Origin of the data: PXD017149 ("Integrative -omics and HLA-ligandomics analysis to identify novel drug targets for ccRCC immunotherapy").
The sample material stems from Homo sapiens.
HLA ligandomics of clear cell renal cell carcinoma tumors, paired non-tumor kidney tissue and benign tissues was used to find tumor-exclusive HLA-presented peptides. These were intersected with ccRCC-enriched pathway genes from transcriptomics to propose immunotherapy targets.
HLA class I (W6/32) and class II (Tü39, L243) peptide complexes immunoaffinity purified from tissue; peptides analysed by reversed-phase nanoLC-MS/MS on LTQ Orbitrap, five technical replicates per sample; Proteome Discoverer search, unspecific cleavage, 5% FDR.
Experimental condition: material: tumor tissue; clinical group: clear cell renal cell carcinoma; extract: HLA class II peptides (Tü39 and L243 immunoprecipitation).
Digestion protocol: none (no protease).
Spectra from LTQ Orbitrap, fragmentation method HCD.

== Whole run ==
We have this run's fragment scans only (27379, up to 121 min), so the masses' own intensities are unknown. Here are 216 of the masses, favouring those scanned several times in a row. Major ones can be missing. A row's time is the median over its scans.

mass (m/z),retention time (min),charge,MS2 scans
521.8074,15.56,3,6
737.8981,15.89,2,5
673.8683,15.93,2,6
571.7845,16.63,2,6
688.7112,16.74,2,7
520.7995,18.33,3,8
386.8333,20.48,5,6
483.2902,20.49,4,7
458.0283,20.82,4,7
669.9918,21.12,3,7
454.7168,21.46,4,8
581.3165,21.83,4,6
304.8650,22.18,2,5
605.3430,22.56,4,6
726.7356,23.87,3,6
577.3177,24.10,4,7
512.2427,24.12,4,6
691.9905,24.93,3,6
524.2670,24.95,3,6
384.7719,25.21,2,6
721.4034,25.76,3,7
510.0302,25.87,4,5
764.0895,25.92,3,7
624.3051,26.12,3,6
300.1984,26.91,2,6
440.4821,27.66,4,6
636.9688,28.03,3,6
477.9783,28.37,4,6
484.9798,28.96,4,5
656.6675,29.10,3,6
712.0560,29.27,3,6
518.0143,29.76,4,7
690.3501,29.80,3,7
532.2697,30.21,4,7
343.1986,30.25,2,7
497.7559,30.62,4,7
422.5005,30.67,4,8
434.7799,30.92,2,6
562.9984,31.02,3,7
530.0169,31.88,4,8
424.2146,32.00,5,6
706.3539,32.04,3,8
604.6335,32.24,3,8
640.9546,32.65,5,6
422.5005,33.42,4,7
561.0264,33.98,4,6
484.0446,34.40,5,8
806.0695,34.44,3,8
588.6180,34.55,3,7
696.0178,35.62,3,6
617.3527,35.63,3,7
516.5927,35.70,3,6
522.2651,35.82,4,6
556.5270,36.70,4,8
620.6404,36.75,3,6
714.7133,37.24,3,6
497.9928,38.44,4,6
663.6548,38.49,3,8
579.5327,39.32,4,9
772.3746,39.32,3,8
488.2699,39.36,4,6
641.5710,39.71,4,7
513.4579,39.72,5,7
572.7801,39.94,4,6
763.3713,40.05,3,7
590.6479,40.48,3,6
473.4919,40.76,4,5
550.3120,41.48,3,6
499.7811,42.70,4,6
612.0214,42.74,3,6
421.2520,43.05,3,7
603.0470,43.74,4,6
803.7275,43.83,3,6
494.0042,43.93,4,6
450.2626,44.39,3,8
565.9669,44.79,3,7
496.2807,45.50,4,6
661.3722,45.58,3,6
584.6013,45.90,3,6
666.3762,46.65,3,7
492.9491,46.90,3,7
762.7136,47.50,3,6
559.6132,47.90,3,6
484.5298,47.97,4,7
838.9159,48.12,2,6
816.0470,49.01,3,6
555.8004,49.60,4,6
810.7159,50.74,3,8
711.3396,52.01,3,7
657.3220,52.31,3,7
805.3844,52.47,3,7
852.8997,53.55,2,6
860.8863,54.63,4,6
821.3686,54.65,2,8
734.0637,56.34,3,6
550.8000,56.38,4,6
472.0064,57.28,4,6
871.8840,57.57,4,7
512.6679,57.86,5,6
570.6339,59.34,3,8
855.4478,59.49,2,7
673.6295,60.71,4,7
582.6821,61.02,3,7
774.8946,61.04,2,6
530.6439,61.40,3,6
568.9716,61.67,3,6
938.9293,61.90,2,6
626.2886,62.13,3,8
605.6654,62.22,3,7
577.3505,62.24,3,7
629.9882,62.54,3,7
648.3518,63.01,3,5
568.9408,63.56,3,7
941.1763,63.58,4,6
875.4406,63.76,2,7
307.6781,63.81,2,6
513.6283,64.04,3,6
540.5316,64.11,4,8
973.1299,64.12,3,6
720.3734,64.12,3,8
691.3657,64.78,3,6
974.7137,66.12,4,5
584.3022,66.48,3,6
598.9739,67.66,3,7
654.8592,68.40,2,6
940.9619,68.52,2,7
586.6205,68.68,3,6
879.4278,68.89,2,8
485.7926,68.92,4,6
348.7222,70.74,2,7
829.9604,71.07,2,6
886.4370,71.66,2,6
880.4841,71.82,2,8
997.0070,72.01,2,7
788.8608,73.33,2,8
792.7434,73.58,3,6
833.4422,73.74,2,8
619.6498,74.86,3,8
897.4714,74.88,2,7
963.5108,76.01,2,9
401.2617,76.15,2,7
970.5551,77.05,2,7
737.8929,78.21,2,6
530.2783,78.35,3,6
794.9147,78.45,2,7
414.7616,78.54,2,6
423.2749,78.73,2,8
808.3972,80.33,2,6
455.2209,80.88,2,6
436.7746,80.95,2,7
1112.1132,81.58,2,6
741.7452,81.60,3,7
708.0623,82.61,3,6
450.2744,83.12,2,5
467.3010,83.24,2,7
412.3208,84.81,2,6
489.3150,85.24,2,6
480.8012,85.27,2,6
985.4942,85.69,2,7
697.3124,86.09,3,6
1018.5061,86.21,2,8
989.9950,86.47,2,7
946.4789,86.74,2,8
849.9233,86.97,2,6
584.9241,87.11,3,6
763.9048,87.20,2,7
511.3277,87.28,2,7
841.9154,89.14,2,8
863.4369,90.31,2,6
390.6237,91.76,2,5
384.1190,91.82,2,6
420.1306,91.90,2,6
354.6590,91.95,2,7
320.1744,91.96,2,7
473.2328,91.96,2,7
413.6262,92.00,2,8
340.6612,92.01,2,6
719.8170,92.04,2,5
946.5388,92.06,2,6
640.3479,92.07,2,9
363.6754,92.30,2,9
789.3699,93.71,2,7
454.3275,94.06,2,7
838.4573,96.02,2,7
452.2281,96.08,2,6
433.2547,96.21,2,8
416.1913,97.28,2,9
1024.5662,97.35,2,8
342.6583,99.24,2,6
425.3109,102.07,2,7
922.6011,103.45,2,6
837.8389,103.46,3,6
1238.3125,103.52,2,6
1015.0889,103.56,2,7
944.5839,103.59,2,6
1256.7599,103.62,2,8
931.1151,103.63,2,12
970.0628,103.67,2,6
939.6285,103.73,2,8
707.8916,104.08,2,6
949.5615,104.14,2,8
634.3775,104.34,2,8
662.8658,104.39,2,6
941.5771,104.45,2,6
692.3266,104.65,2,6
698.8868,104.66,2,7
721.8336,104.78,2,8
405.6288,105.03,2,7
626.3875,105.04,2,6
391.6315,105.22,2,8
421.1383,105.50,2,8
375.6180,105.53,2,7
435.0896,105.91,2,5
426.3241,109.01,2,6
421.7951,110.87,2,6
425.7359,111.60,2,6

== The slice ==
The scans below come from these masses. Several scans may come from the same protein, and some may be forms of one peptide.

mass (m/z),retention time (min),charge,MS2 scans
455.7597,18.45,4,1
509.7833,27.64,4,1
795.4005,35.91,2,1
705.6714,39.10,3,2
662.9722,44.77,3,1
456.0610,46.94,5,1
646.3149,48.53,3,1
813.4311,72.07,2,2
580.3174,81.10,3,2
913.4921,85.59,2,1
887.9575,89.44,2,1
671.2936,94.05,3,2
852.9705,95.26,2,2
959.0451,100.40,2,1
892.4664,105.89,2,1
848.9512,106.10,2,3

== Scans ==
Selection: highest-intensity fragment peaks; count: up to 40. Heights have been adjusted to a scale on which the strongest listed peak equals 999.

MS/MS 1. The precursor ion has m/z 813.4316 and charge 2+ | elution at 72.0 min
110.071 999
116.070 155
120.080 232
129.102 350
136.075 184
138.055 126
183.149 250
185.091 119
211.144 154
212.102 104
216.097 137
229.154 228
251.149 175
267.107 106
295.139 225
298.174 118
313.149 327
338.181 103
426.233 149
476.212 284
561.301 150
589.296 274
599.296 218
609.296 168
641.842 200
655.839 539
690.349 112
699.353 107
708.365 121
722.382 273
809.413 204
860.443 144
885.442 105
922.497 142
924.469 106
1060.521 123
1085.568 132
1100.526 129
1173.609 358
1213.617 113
Interpreted peaks: 110.07 [immonium H] | 136.08 [immonium Y] | 185.09 [b_2] | 211.14 [y_2-18] | 216.10 [int SQ] | 229.15 [y_2] | 251.15 [int HL] | 267.11 [int EH] | 295.14 [b_3-18] | 298.17 [y_3-18] | 313.15 [b_3] | 338.18 [int HLS] | 476.21 [b_4] | 561.30 [a_5] | 589.30 [b_5] | 599.30 [b_11^2+] | 655.84 [b_12^2+] | 690.35 [b_6] | 699.35 [b_13^2+] | 860.44 [b_8] | 1060.52 [b_10]
Leading candidate: PSQYITGLAEHLSPL
Conf.: 90%

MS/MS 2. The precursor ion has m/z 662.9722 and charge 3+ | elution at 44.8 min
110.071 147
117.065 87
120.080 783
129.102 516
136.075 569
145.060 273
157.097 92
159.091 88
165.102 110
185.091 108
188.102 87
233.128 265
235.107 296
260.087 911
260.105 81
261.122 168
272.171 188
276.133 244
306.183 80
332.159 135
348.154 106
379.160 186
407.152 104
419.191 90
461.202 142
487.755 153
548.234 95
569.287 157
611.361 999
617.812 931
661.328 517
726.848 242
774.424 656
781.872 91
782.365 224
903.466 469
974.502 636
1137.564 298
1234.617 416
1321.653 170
Interpreted peaks: 117.07 [a_2] | 120.08 [immonium F] | 136.08 [immonium Y] | 145.06 [b_2] | 157.10 [int SP-28] | 185.09 [int SP] | 233.13 [int PY-28] | 235.11 [int YA] | 260.09 [b_3] | 260.11 [int QM] | 261.12 [int PY] | 272.17 [y_2] | 276.13 [int FQ] | 306.18 [y_5^2+] | 332.16 [int PYA] | 348.15 [int SPY] | 379.16 [a_4] | 407.15 [b_4] | 419.19 [int SPYA] | 461.20 [int PYAE] | 487.76 [y_8^2+] | 569.29 [y_9^2+] | 611.36 [y_5] | 617.81 [y_10^2+] | 661.33 [y_11^2+] | 726.85 [y_12^2+] | 774.42 [y_6] | 781.87 [y_13-18^2+] | 782.37 [y_13-17^2+] | 903.47 [y_7] | 974.50 [y_8] | 1137.56 [y_9] | 1234.62 [y_10] | 1321.65 [y_11]
Leading candidate: SGDFQMSPYAEYPKNPR
Conf.: 99%

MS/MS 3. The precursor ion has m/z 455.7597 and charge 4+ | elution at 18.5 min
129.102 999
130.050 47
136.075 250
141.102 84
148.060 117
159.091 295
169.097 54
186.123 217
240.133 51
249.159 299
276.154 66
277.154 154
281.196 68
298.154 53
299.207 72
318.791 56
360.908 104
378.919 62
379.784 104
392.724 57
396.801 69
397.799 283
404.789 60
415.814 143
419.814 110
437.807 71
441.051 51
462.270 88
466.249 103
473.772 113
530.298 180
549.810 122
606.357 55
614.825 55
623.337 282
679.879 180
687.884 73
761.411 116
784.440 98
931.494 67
Interpreted peaks: 130.05 [y_1-18] | 136.08 [immonium Y] | 141.10 [b_3-18^2+] | 148.06 [y_1] | 159.09 [immonium W] | 169.10 [b_2-17] | 186.12 [b_2] | 249.16 [int IY-28] | 276.15 [y_2] | 277.15 [int IY] | 281.20 [b_3-18] | 299.21 [b_3] | 462.27 [b_4] | 466.25 [y_8^2+] | 530.30 [y_9^2+] | 614.83 [y_10-17^2+] | 623.34 [y_10^2+] | 679.88 [y_11^2+] | 761.41 [y_12^2+] | 931.49 [y_8]
Leading candidate: GKIYIWKGRKANEKE
Conf.: 99%

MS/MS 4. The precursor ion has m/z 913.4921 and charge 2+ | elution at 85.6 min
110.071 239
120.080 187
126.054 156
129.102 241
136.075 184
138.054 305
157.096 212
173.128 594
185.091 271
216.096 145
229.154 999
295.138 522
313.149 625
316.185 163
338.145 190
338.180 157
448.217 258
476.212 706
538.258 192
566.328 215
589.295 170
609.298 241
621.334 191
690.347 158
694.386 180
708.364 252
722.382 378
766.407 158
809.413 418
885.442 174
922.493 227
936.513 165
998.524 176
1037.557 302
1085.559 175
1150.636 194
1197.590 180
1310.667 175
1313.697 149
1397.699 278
Interpreted peaks: 110.07 [immonium H] | 136.08 [immonium Y] | 173.13 [a_2] | 229.15 [y_2] | 295.14 [int PSQ-18] | 313.15 [int PSQ] | 316.19 [y_3] | 338.15 [int AEH] | 338.18 [int HLS] | 476.21 [int PSQY] | 566.33 [y_5] | 589.30 [int PSQYI] | 690.35 [b_13-18^2+] | 766.41 [y_7] | 936.51 [y_9] | 1037.56 [y_10] | 1150.64 [y_11] | 1313.70 [y_12] | 1397.70 [b_13]
Leading candidate: SLPSQYITGLAEHLSPL
Conf.: 99%

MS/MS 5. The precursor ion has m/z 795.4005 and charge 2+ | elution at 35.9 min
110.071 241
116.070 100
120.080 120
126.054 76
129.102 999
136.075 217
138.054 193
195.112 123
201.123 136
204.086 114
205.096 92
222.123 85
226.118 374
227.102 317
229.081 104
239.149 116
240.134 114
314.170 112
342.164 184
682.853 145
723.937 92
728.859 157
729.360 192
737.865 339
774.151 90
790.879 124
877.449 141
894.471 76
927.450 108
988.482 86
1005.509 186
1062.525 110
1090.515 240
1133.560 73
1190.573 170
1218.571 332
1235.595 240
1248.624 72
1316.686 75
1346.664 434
Interpreted peaks: 116.07 [y_1] | 136.08 [immonium Y] | 226.12 [y_2-18] | 227.10 [y_2-17] | 229.08 [b_2] | 314.17 [a_3] | 342.16 [b_3] | 728.86 [b_12-18^2+] | 729.36 [b_12-18^2+ isotope] | 737.87 [b_12^2+] | 927.45 [b_8] | 1090.52 [b_9] | 1190.57 [a_10] | 1218.57 [b_10] | 1248.62 [y_10] | 1346.66 [b_11]
Leading candidate: [Acetyl]-ADIQTERAYQKQP
Conf.: 98%

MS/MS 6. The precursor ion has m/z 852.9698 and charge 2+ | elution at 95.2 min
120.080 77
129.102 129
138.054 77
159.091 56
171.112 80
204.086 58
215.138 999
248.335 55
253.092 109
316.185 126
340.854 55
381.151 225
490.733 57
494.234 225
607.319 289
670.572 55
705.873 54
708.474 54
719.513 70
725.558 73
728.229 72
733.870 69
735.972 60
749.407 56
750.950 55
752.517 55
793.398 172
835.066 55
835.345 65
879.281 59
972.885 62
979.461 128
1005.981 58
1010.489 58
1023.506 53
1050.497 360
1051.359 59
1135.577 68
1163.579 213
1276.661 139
Interpreted peaks: 159.09 [immonium W] | 215.14 [y_2] | 253.09 [b_2] | 316.19 [y_3] | 381.15 [b_3] | 494.23 [b_4] | 607.32 [b_5] | 793.40 [b_6] | 979.46 [b_8] | 1050.50 [b_9] | 1163.58 [b_10] | 1276.66 [b_11]
Leading candidate: DHQLLWGEALLITPV
Conf.: 99%

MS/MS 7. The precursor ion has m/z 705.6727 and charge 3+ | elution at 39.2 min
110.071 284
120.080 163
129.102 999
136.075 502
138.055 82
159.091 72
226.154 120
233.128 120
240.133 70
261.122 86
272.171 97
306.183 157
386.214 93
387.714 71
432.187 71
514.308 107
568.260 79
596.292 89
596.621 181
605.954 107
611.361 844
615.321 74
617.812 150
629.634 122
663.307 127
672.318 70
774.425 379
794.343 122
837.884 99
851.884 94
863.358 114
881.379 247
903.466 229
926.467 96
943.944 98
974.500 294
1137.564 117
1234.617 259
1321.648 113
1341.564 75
Compared with scan 2, this peptide measures about 128.10 Da heavier. Recurring here: scan 2's y_5^2+, y_6, y_7, y_8, y_9, y_10, y_10^2+ and y_11.
Interpreted peaks: 120.08 [immonium F] | 136.08 [immonium Y] | 226.15 [int PK] | 233.13 [int PY-28] | 261.12 [int PY] | 272.17 [y_2] | 306.18 [y_5^2+] | 386.21 [y_3] | 387.71 [y_6^2+] | 432.19 [b_8-18^2+] | 514.31 [y_4] | 611.36 [y_5] | 617.81 [y_10^2+] | 663.31 [b_6] | 774.43 [y_6] | 794.34 [b_7] | 881.38 [b_8] | 903.47 [y_7] | 974.50 [y_8] | 1137.56 [y_9] | 1234.62 [y_10] | 1321.65 [y_11] | 1341.56 [b_12]
Leading candidate: KSGDFQMSPYAEYPKNPR
Conf.: 99%

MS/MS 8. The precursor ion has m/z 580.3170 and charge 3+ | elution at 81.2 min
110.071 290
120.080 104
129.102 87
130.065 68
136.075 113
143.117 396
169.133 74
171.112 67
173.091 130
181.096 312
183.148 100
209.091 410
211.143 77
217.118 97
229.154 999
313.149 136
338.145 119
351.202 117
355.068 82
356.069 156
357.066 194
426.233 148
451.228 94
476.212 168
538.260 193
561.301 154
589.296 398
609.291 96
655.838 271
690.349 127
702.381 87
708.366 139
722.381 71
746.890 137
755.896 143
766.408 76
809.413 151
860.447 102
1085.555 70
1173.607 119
Compared with scan 1, the neutral mass is about 113.08 Da heavier. Recurring here: that scan's y_2. Shifted by that mass, divided by the ion's charge: that scan's b_3 to 426.23 (b_4 here), b_4 to 589.30 (b_5 here), b_5 to 702.38 (b_6 here), b_10 to 1173.61 (b_11 here), b_11^2+ to 655.84 (b_12^2+ here).
Interpreted peaks: 110.07 [immonium H] | 136.08 [immonium Y] | 143.12 [int GL-28] | 171.11 [int GL] | 183.15 [a_2] | 211.14 [b_2] | 229.15 [y_2] | 313.15 [int PSQ] | 338.15 [int AEH] | 426.23 [b_4] | 451.23 [int LAEH] | 476.21 [int PSQY] | 561.30 [a_5] | 589.30 [b_5] | 655.84 [b_12^2+] | 702.38 [b_6] | 746.89 [b_14-18^2+] | 755.90 [b_14^2+] | 766.41 [y_7] | 860.45 [b_8] | 1173.61 [b_11]
Leading candidate: LPSQYITGLAEHLSPL
Conf.: 98%

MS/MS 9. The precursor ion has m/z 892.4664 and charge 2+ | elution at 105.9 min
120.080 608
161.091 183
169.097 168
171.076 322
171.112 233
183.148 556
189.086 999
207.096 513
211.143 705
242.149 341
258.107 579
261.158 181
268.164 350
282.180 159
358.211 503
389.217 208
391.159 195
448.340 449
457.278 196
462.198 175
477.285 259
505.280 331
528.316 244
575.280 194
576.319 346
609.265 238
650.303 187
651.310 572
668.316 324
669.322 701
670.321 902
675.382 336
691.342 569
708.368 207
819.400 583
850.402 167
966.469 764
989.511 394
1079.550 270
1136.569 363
Interpreted peaks: 120.08 [immonium F] | 171.11 [b_2] | 189.09 [y_2-18] | 207.10 [y_2] | 268.16 [b_3] | 282.18 [int APL] | 358.21 [int PLF] | 389.22 [int QFL] | 391.16 [int DQF] | 462.20 [int FADQ] | 505.28 [int PLFF] | 528.32 [b_5] | 576.32 [int PLFFA] | 675.38 [b_6] | 691.34 [int PLFFAD] | 989.51 [b_9] | 1136.57 [b_10]
Leading candidate: VAPLFFADQFLQLSTS
Conf.: 90%

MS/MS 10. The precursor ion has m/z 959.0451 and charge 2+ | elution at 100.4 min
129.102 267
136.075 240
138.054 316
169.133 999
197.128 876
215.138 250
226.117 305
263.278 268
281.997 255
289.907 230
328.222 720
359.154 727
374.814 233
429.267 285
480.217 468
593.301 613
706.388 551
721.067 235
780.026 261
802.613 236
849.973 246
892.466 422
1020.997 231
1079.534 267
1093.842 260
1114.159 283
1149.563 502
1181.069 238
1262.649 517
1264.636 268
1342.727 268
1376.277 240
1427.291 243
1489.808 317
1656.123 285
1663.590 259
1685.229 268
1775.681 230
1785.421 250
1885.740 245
Against scan 6, this peptide measures about 212.15 Da heavier. Shifted by that mass: that scan's b_3 to 593.30 (b_5 here), b_4 to 706.39 (b_6 here), b_9 to 1262.65 (b_11 here).
Interpreted peaks: 328.22 [y_3] | 429.27 [y_4] | 480.22 [b_4] | 593.30 [b_5] | 706.39 [b_6] | 892.47 [b_7] | 1149.56 [b_10] | 1262.65 [b_11]
Leading candidate: VDHQLLWGEALLITPVL
Conf.: 99%

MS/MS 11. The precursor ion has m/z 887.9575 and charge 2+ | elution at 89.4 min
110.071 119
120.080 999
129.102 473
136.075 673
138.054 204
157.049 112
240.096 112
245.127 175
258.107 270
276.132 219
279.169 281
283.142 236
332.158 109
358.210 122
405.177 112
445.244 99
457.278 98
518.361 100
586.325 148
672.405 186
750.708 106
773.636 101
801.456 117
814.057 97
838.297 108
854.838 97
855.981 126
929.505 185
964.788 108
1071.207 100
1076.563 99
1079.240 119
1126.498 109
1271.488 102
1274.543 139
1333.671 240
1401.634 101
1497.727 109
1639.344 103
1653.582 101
Interpreted peaks: 120.08 [immonium F] | 136.08 [immonium Y] | 279.17 [y_2] | 332.16 [int SPF] | 358.21 [int PFL] | 405.18 [int EQF] | 445.24 [int SPFL] | 457.28 [int PFLV] | 586.33 [int PFLVE] | 672.41 [b_6] | 929.51 [b_8] | 1076.56 [b_9] | 1333.67 [b_11]
Leading candidate: KSPFLVEQFQEYFL
Conf.: 90%

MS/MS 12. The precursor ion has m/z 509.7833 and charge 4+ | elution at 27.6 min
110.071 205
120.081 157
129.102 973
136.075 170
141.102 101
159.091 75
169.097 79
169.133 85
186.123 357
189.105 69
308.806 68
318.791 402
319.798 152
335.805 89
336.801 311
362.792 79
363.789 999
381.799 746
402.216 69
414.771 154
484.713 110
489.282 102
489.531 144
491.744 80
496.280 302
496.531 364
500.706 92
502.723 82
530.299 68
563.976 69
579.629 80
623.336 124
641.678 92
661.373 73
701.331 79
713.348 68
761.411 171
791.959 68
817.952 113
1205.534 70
Against scan 3, this peptide measures about 216.09 Da heavier. The peaks in common include scan 3's y_9^2+, y_10^2+ and y_12^2+. Shifted by that mass: that scan's b_2 to 402.22 (b_4 here).
Interpreted peaks: 136.08 [immonium Y] | 159.09 [immonium W] | 189.11 [a_2] | 402.22 [b_4] | 530.30 [y_9^2+] | 623.34 [y_10^2+] | 641.68 [y_16^3+] | 761.41 [y_12^2+] | 817.95 [y_13^2+]
Leading candidate: LCGKIYIWKGRKANEKE
Conf.: 90%

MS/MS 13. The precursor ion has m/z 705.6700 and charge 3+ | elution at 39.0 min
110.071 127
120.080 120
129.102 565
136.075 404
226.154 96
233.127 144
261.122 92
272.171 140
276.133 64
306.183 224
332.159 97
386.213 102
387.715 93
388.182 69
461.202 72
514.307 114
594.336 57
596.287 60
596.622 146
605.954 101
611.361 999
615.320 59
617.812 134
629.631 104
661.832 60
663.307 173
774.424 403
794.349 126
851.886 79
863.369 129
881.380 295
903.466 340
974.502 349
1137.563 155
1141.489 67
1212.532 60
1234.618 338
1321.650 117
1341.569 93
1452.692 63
The same precursor as scan 7 and at about the same time. Recurring here: that scan's y_6, y_6^2+, y_7, y_8, y_9, y_10, y_10^2+ and y_11.
Interpreted peaks: 120.08 [immonium F] | 136.08 [immonium Y] | 226.15 [int PK] | 233.13 [int PY-28] | 261.12 [int PY] | 272.17 [y_2] | 276.13 [int FQ] | 306.18 [y_5^2+] | 332.16 [b_6^2+] | 386.21 [y_3] | 387.72 [y_6^2+] | 388.18 [b_4] | 461.20 [int PYAE] | 514.31 [y_4] | 594.34 [y_5-17] | 611.36 [y_5] | 617.81 [y_10^2+] | 663.31 [b_6] | 774.42 [y_6] | 794.35 [b_7] | 863.37 [b_8-18] | 881.38 [b_8] | 903.47 [y_7] | 974.50 [y_8] | 1137.56 [y_9] | 1141.49 [b_10] | 1212.53 [b_11] | 1234.62 [y_10] | 1321.65 [y_11] | 1341.57 [b_12] | 1452.69 [y_12]
Leading candidate: KSGDFQMSPYAEYPKNPR
Conf.: 99%

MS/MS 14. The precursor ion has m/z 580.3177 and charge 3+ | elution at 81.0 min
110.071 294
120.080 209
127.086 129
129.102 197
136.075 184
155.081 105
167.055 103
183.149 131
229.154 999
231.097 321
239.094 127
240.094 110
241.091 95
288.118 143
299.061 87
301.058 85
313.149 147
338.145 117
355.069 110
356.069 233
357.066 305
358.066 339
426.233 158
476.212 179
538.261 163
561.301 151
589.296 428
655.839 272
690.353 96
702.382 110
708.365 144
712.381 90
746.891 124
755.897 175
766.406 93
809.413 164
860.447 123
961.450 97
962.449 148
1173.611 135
The same precursor as scan 8 and at about the same time. Recurring here: that scan's b_5, b_6, b_8, b_11, b_12^2+, b_14^2+, y_2 and y_7.
Interpreted peaks: 110.07 [immonium H] | 136.08 [immonium Y] | 183.15 [a_2] | 229.15 [y_2] | 313.15 [int PSQ] | 338.15 [int AEH] | 426.23 [b_4] | 476.21 [int PSQY] | 561.30 [a_5] | 589.30 [b_5] | 655.84 [b_12^2+] | 702.38 [b_6] | 712.38 [b_13^2+] | 746.89 [b_14-18^2+] | 755.90 [b_14^2+] | 766.41 [y_7] | 860.45 [b_8] | 1173.61 [b_11]
Leading candidate: LPSQYITGLAEHLSPL
Conf.: 98%

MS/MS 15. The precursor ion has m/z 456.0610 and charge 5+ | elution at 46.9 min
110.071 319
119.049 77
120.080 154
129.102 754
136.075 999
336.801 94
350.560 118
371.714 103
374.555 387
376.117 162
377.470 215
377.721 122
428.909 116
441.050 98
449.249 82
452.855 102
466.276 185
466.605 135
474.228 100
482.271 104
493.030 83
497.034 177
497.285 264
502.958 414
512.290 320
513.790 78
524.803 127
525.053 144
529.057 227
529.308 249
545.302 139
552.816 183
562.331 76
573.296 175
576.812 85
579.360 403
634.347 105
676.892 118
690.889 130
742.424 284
Interpreted peaks: 110.07 [immonium H] | 136.08 [immonium Y] | 371.71 [y_5^2+] | 374.56 [b_9^3+] | 428.91 [b_10^3+] | 449.25 [y_3-17] | 466.28 [y_3] | 466.61 [b_11^3+] | 482.27 [b_4] | 512.29 [b_12^3+] | 552.82 [b_9-17^2+] | 562.33 [y_4-17] | 579.36 [y_4] | 634.35 [b_10-17^2+] | 690.89 [b_11-17^2+] | 742.42 [y_5]
Leading candidate: [Gln->pyro-Glu]-QRTIVIRRDYLHYIRKY
Conf.: 90%

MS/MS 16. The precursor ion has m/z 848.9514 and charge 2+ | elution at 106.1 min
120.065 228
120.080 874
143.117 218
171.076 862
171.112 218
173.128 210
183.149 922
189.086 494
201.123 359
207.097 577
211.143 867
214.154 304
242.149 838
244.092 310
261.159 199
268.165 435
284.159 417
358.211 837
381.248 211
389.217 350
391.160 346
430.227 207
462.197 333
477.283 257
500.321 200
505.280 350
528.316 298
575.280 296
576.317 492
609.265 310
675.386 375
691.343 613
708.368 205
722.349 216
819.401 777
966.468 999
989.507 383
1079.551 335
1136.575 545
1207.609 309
Relative to scan 9, the neutral mass is about 87.03 Da lighter. Recurring here: that scan's b_2, b_3, b_5, b_6, b_9 and b_10. Moved by the same mass: that scan's y_2 to 120.07 (y_1 here).
Interpreted peaks: 120.07 [y_1] | 120.08 [immonium F] | 143.12 [a_2] | 171.11 [b_2] | 189.09 [y_2-18] | 207.10 [y_2] | 268.17 [b_3] | 358.21 [int PLF] | 381.25 [b_4] | 389.22 [int QFL] | 391.16 [int DQF] | 430.23 [y_4-18] | 462.20 [int FADQ] | 500.32 [a_5] | 505.28 [int PLFF] | 528.32 [b_5] | 576.32 [int PLFFA] | 675.39 [b_6] | 691.34 [int PLFFAD] | 989.51 [b_9] | 1136.58 [b_10]
Leading candidate: VAPLFFADQFLQLST
Conf.: 99%

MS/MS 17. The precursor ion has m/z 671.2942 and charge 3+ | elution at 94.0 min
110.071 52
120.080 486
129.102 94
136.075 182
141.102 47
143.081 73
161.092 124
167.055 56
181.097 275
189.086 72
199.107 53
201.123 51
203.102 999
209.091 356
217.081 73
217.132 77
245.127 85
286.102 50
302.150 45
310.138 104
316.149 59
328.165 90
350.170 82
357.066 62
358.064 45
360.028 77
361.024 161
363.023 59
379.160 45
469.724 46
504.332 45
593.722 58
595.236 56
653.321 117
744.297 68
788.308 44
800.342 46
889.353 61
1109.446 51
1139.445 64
Interpreted peaks: -
Leading candidate: unknown

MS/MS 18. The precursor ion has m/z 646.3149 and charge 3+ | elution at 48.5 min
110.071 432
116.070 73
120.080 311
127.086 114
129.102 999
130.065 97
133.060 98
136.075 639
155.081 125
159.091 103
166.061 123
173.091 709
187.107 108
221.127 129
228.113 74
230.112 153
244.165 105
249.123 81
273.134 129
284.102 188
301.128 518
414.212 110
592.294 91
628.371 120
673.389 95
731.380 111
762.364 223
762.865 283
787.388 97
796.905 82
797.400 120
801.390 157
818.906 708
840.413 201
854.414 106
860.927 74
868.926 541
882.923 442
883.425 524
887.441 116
Interpreted peaks: 110.07 [immonium H] | 136.08 [immonium Y] | 155.08 [y_2-18] | 159.09 [immonium W] | 173.09 [y_2] | 230.11 [y_3] | 273.13 [a_2] | 301.13 [b_2] | 414.21 [b_3] | 762.36 [y_13^2+] | 762.87 [y_13^2+ isotope] | 818.91 [y_14^2+] | 854.41 [b_13^2+] | 882.92 [b_14^2+] | 883.43 [b_14^2+ isotope] | 887.44 [y_9]
Leading candidate: YHIWRYMSRPVMSGPG
Conf.: 90%

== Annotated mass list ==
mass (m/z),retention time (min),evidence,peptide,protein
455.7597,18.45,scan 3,GKIYIWKGRKANEKE,CAPG
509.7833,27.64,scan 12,LCGKIYIWKGRKANEKE,CAPG
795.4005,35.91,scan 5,[Acetyl]-ADIQTERAYQKQP,RPS11
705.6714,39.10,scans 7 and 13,KSGDFQMSPYAEYPKNPR,HEG1
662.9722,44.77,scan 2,SGDFQMSPYAEYPKNPR,HEG1
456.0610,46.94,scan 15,[Gln->pyro-Glu]-QRTIVIRRDYLHYIRKY,RPS11
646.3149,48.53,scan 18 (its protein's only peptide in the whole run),YHIWRYMSRPVMSGPG,CNIH1 (rests on one peptide)
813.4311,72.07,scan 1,PSQYITGLAEHLSPL,-
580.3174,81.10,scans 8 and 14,LPSQYITGLAEHLSPL,GAA
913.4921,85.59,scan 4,SLPSQYITGLAEHLSPL,GAA
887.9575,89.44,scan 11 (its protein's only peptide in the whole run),KSPFLVEQFQEYFL,GPLD1 (rests on one peptide)
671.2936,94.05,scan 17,no label,-
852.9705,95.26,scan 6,DHQLLWGEALLITPV,GAA
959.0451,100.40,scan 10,VDHQLLWGEALLITPVL,GAA
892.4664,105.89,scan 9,VAPLFFADQFLQLSTS,GAA
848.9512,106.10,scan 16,VAPLFFADQFLQLST,GAA

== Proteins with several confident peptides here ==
- Scans 2, 7 and 13: 2 peptides of Protein HEG homolog 1 (HEG1, Q9ULI3). These scans cover residues 1286-1303 of its 1381 residues.
- Scans 3 and 12: 2 peptides of Macrophage-capping protein (CAPG, P40121). These scans cover residues 289-305 of its 348 residues.
- Scans 4, 6, 8, 9, 10, 14 and 16: 6 peptides of Lysosomal alpha-glucosidase (GAA, P10253). These scans cover residues 236-267 and 740-756 of its 952 residues.
- Scans 5 and 15: 2 peptides of Small ribosomal subunit protein uS17 (RPS11, P62280). These scans cover residues 2-14 and 83-99 of its 158 residues.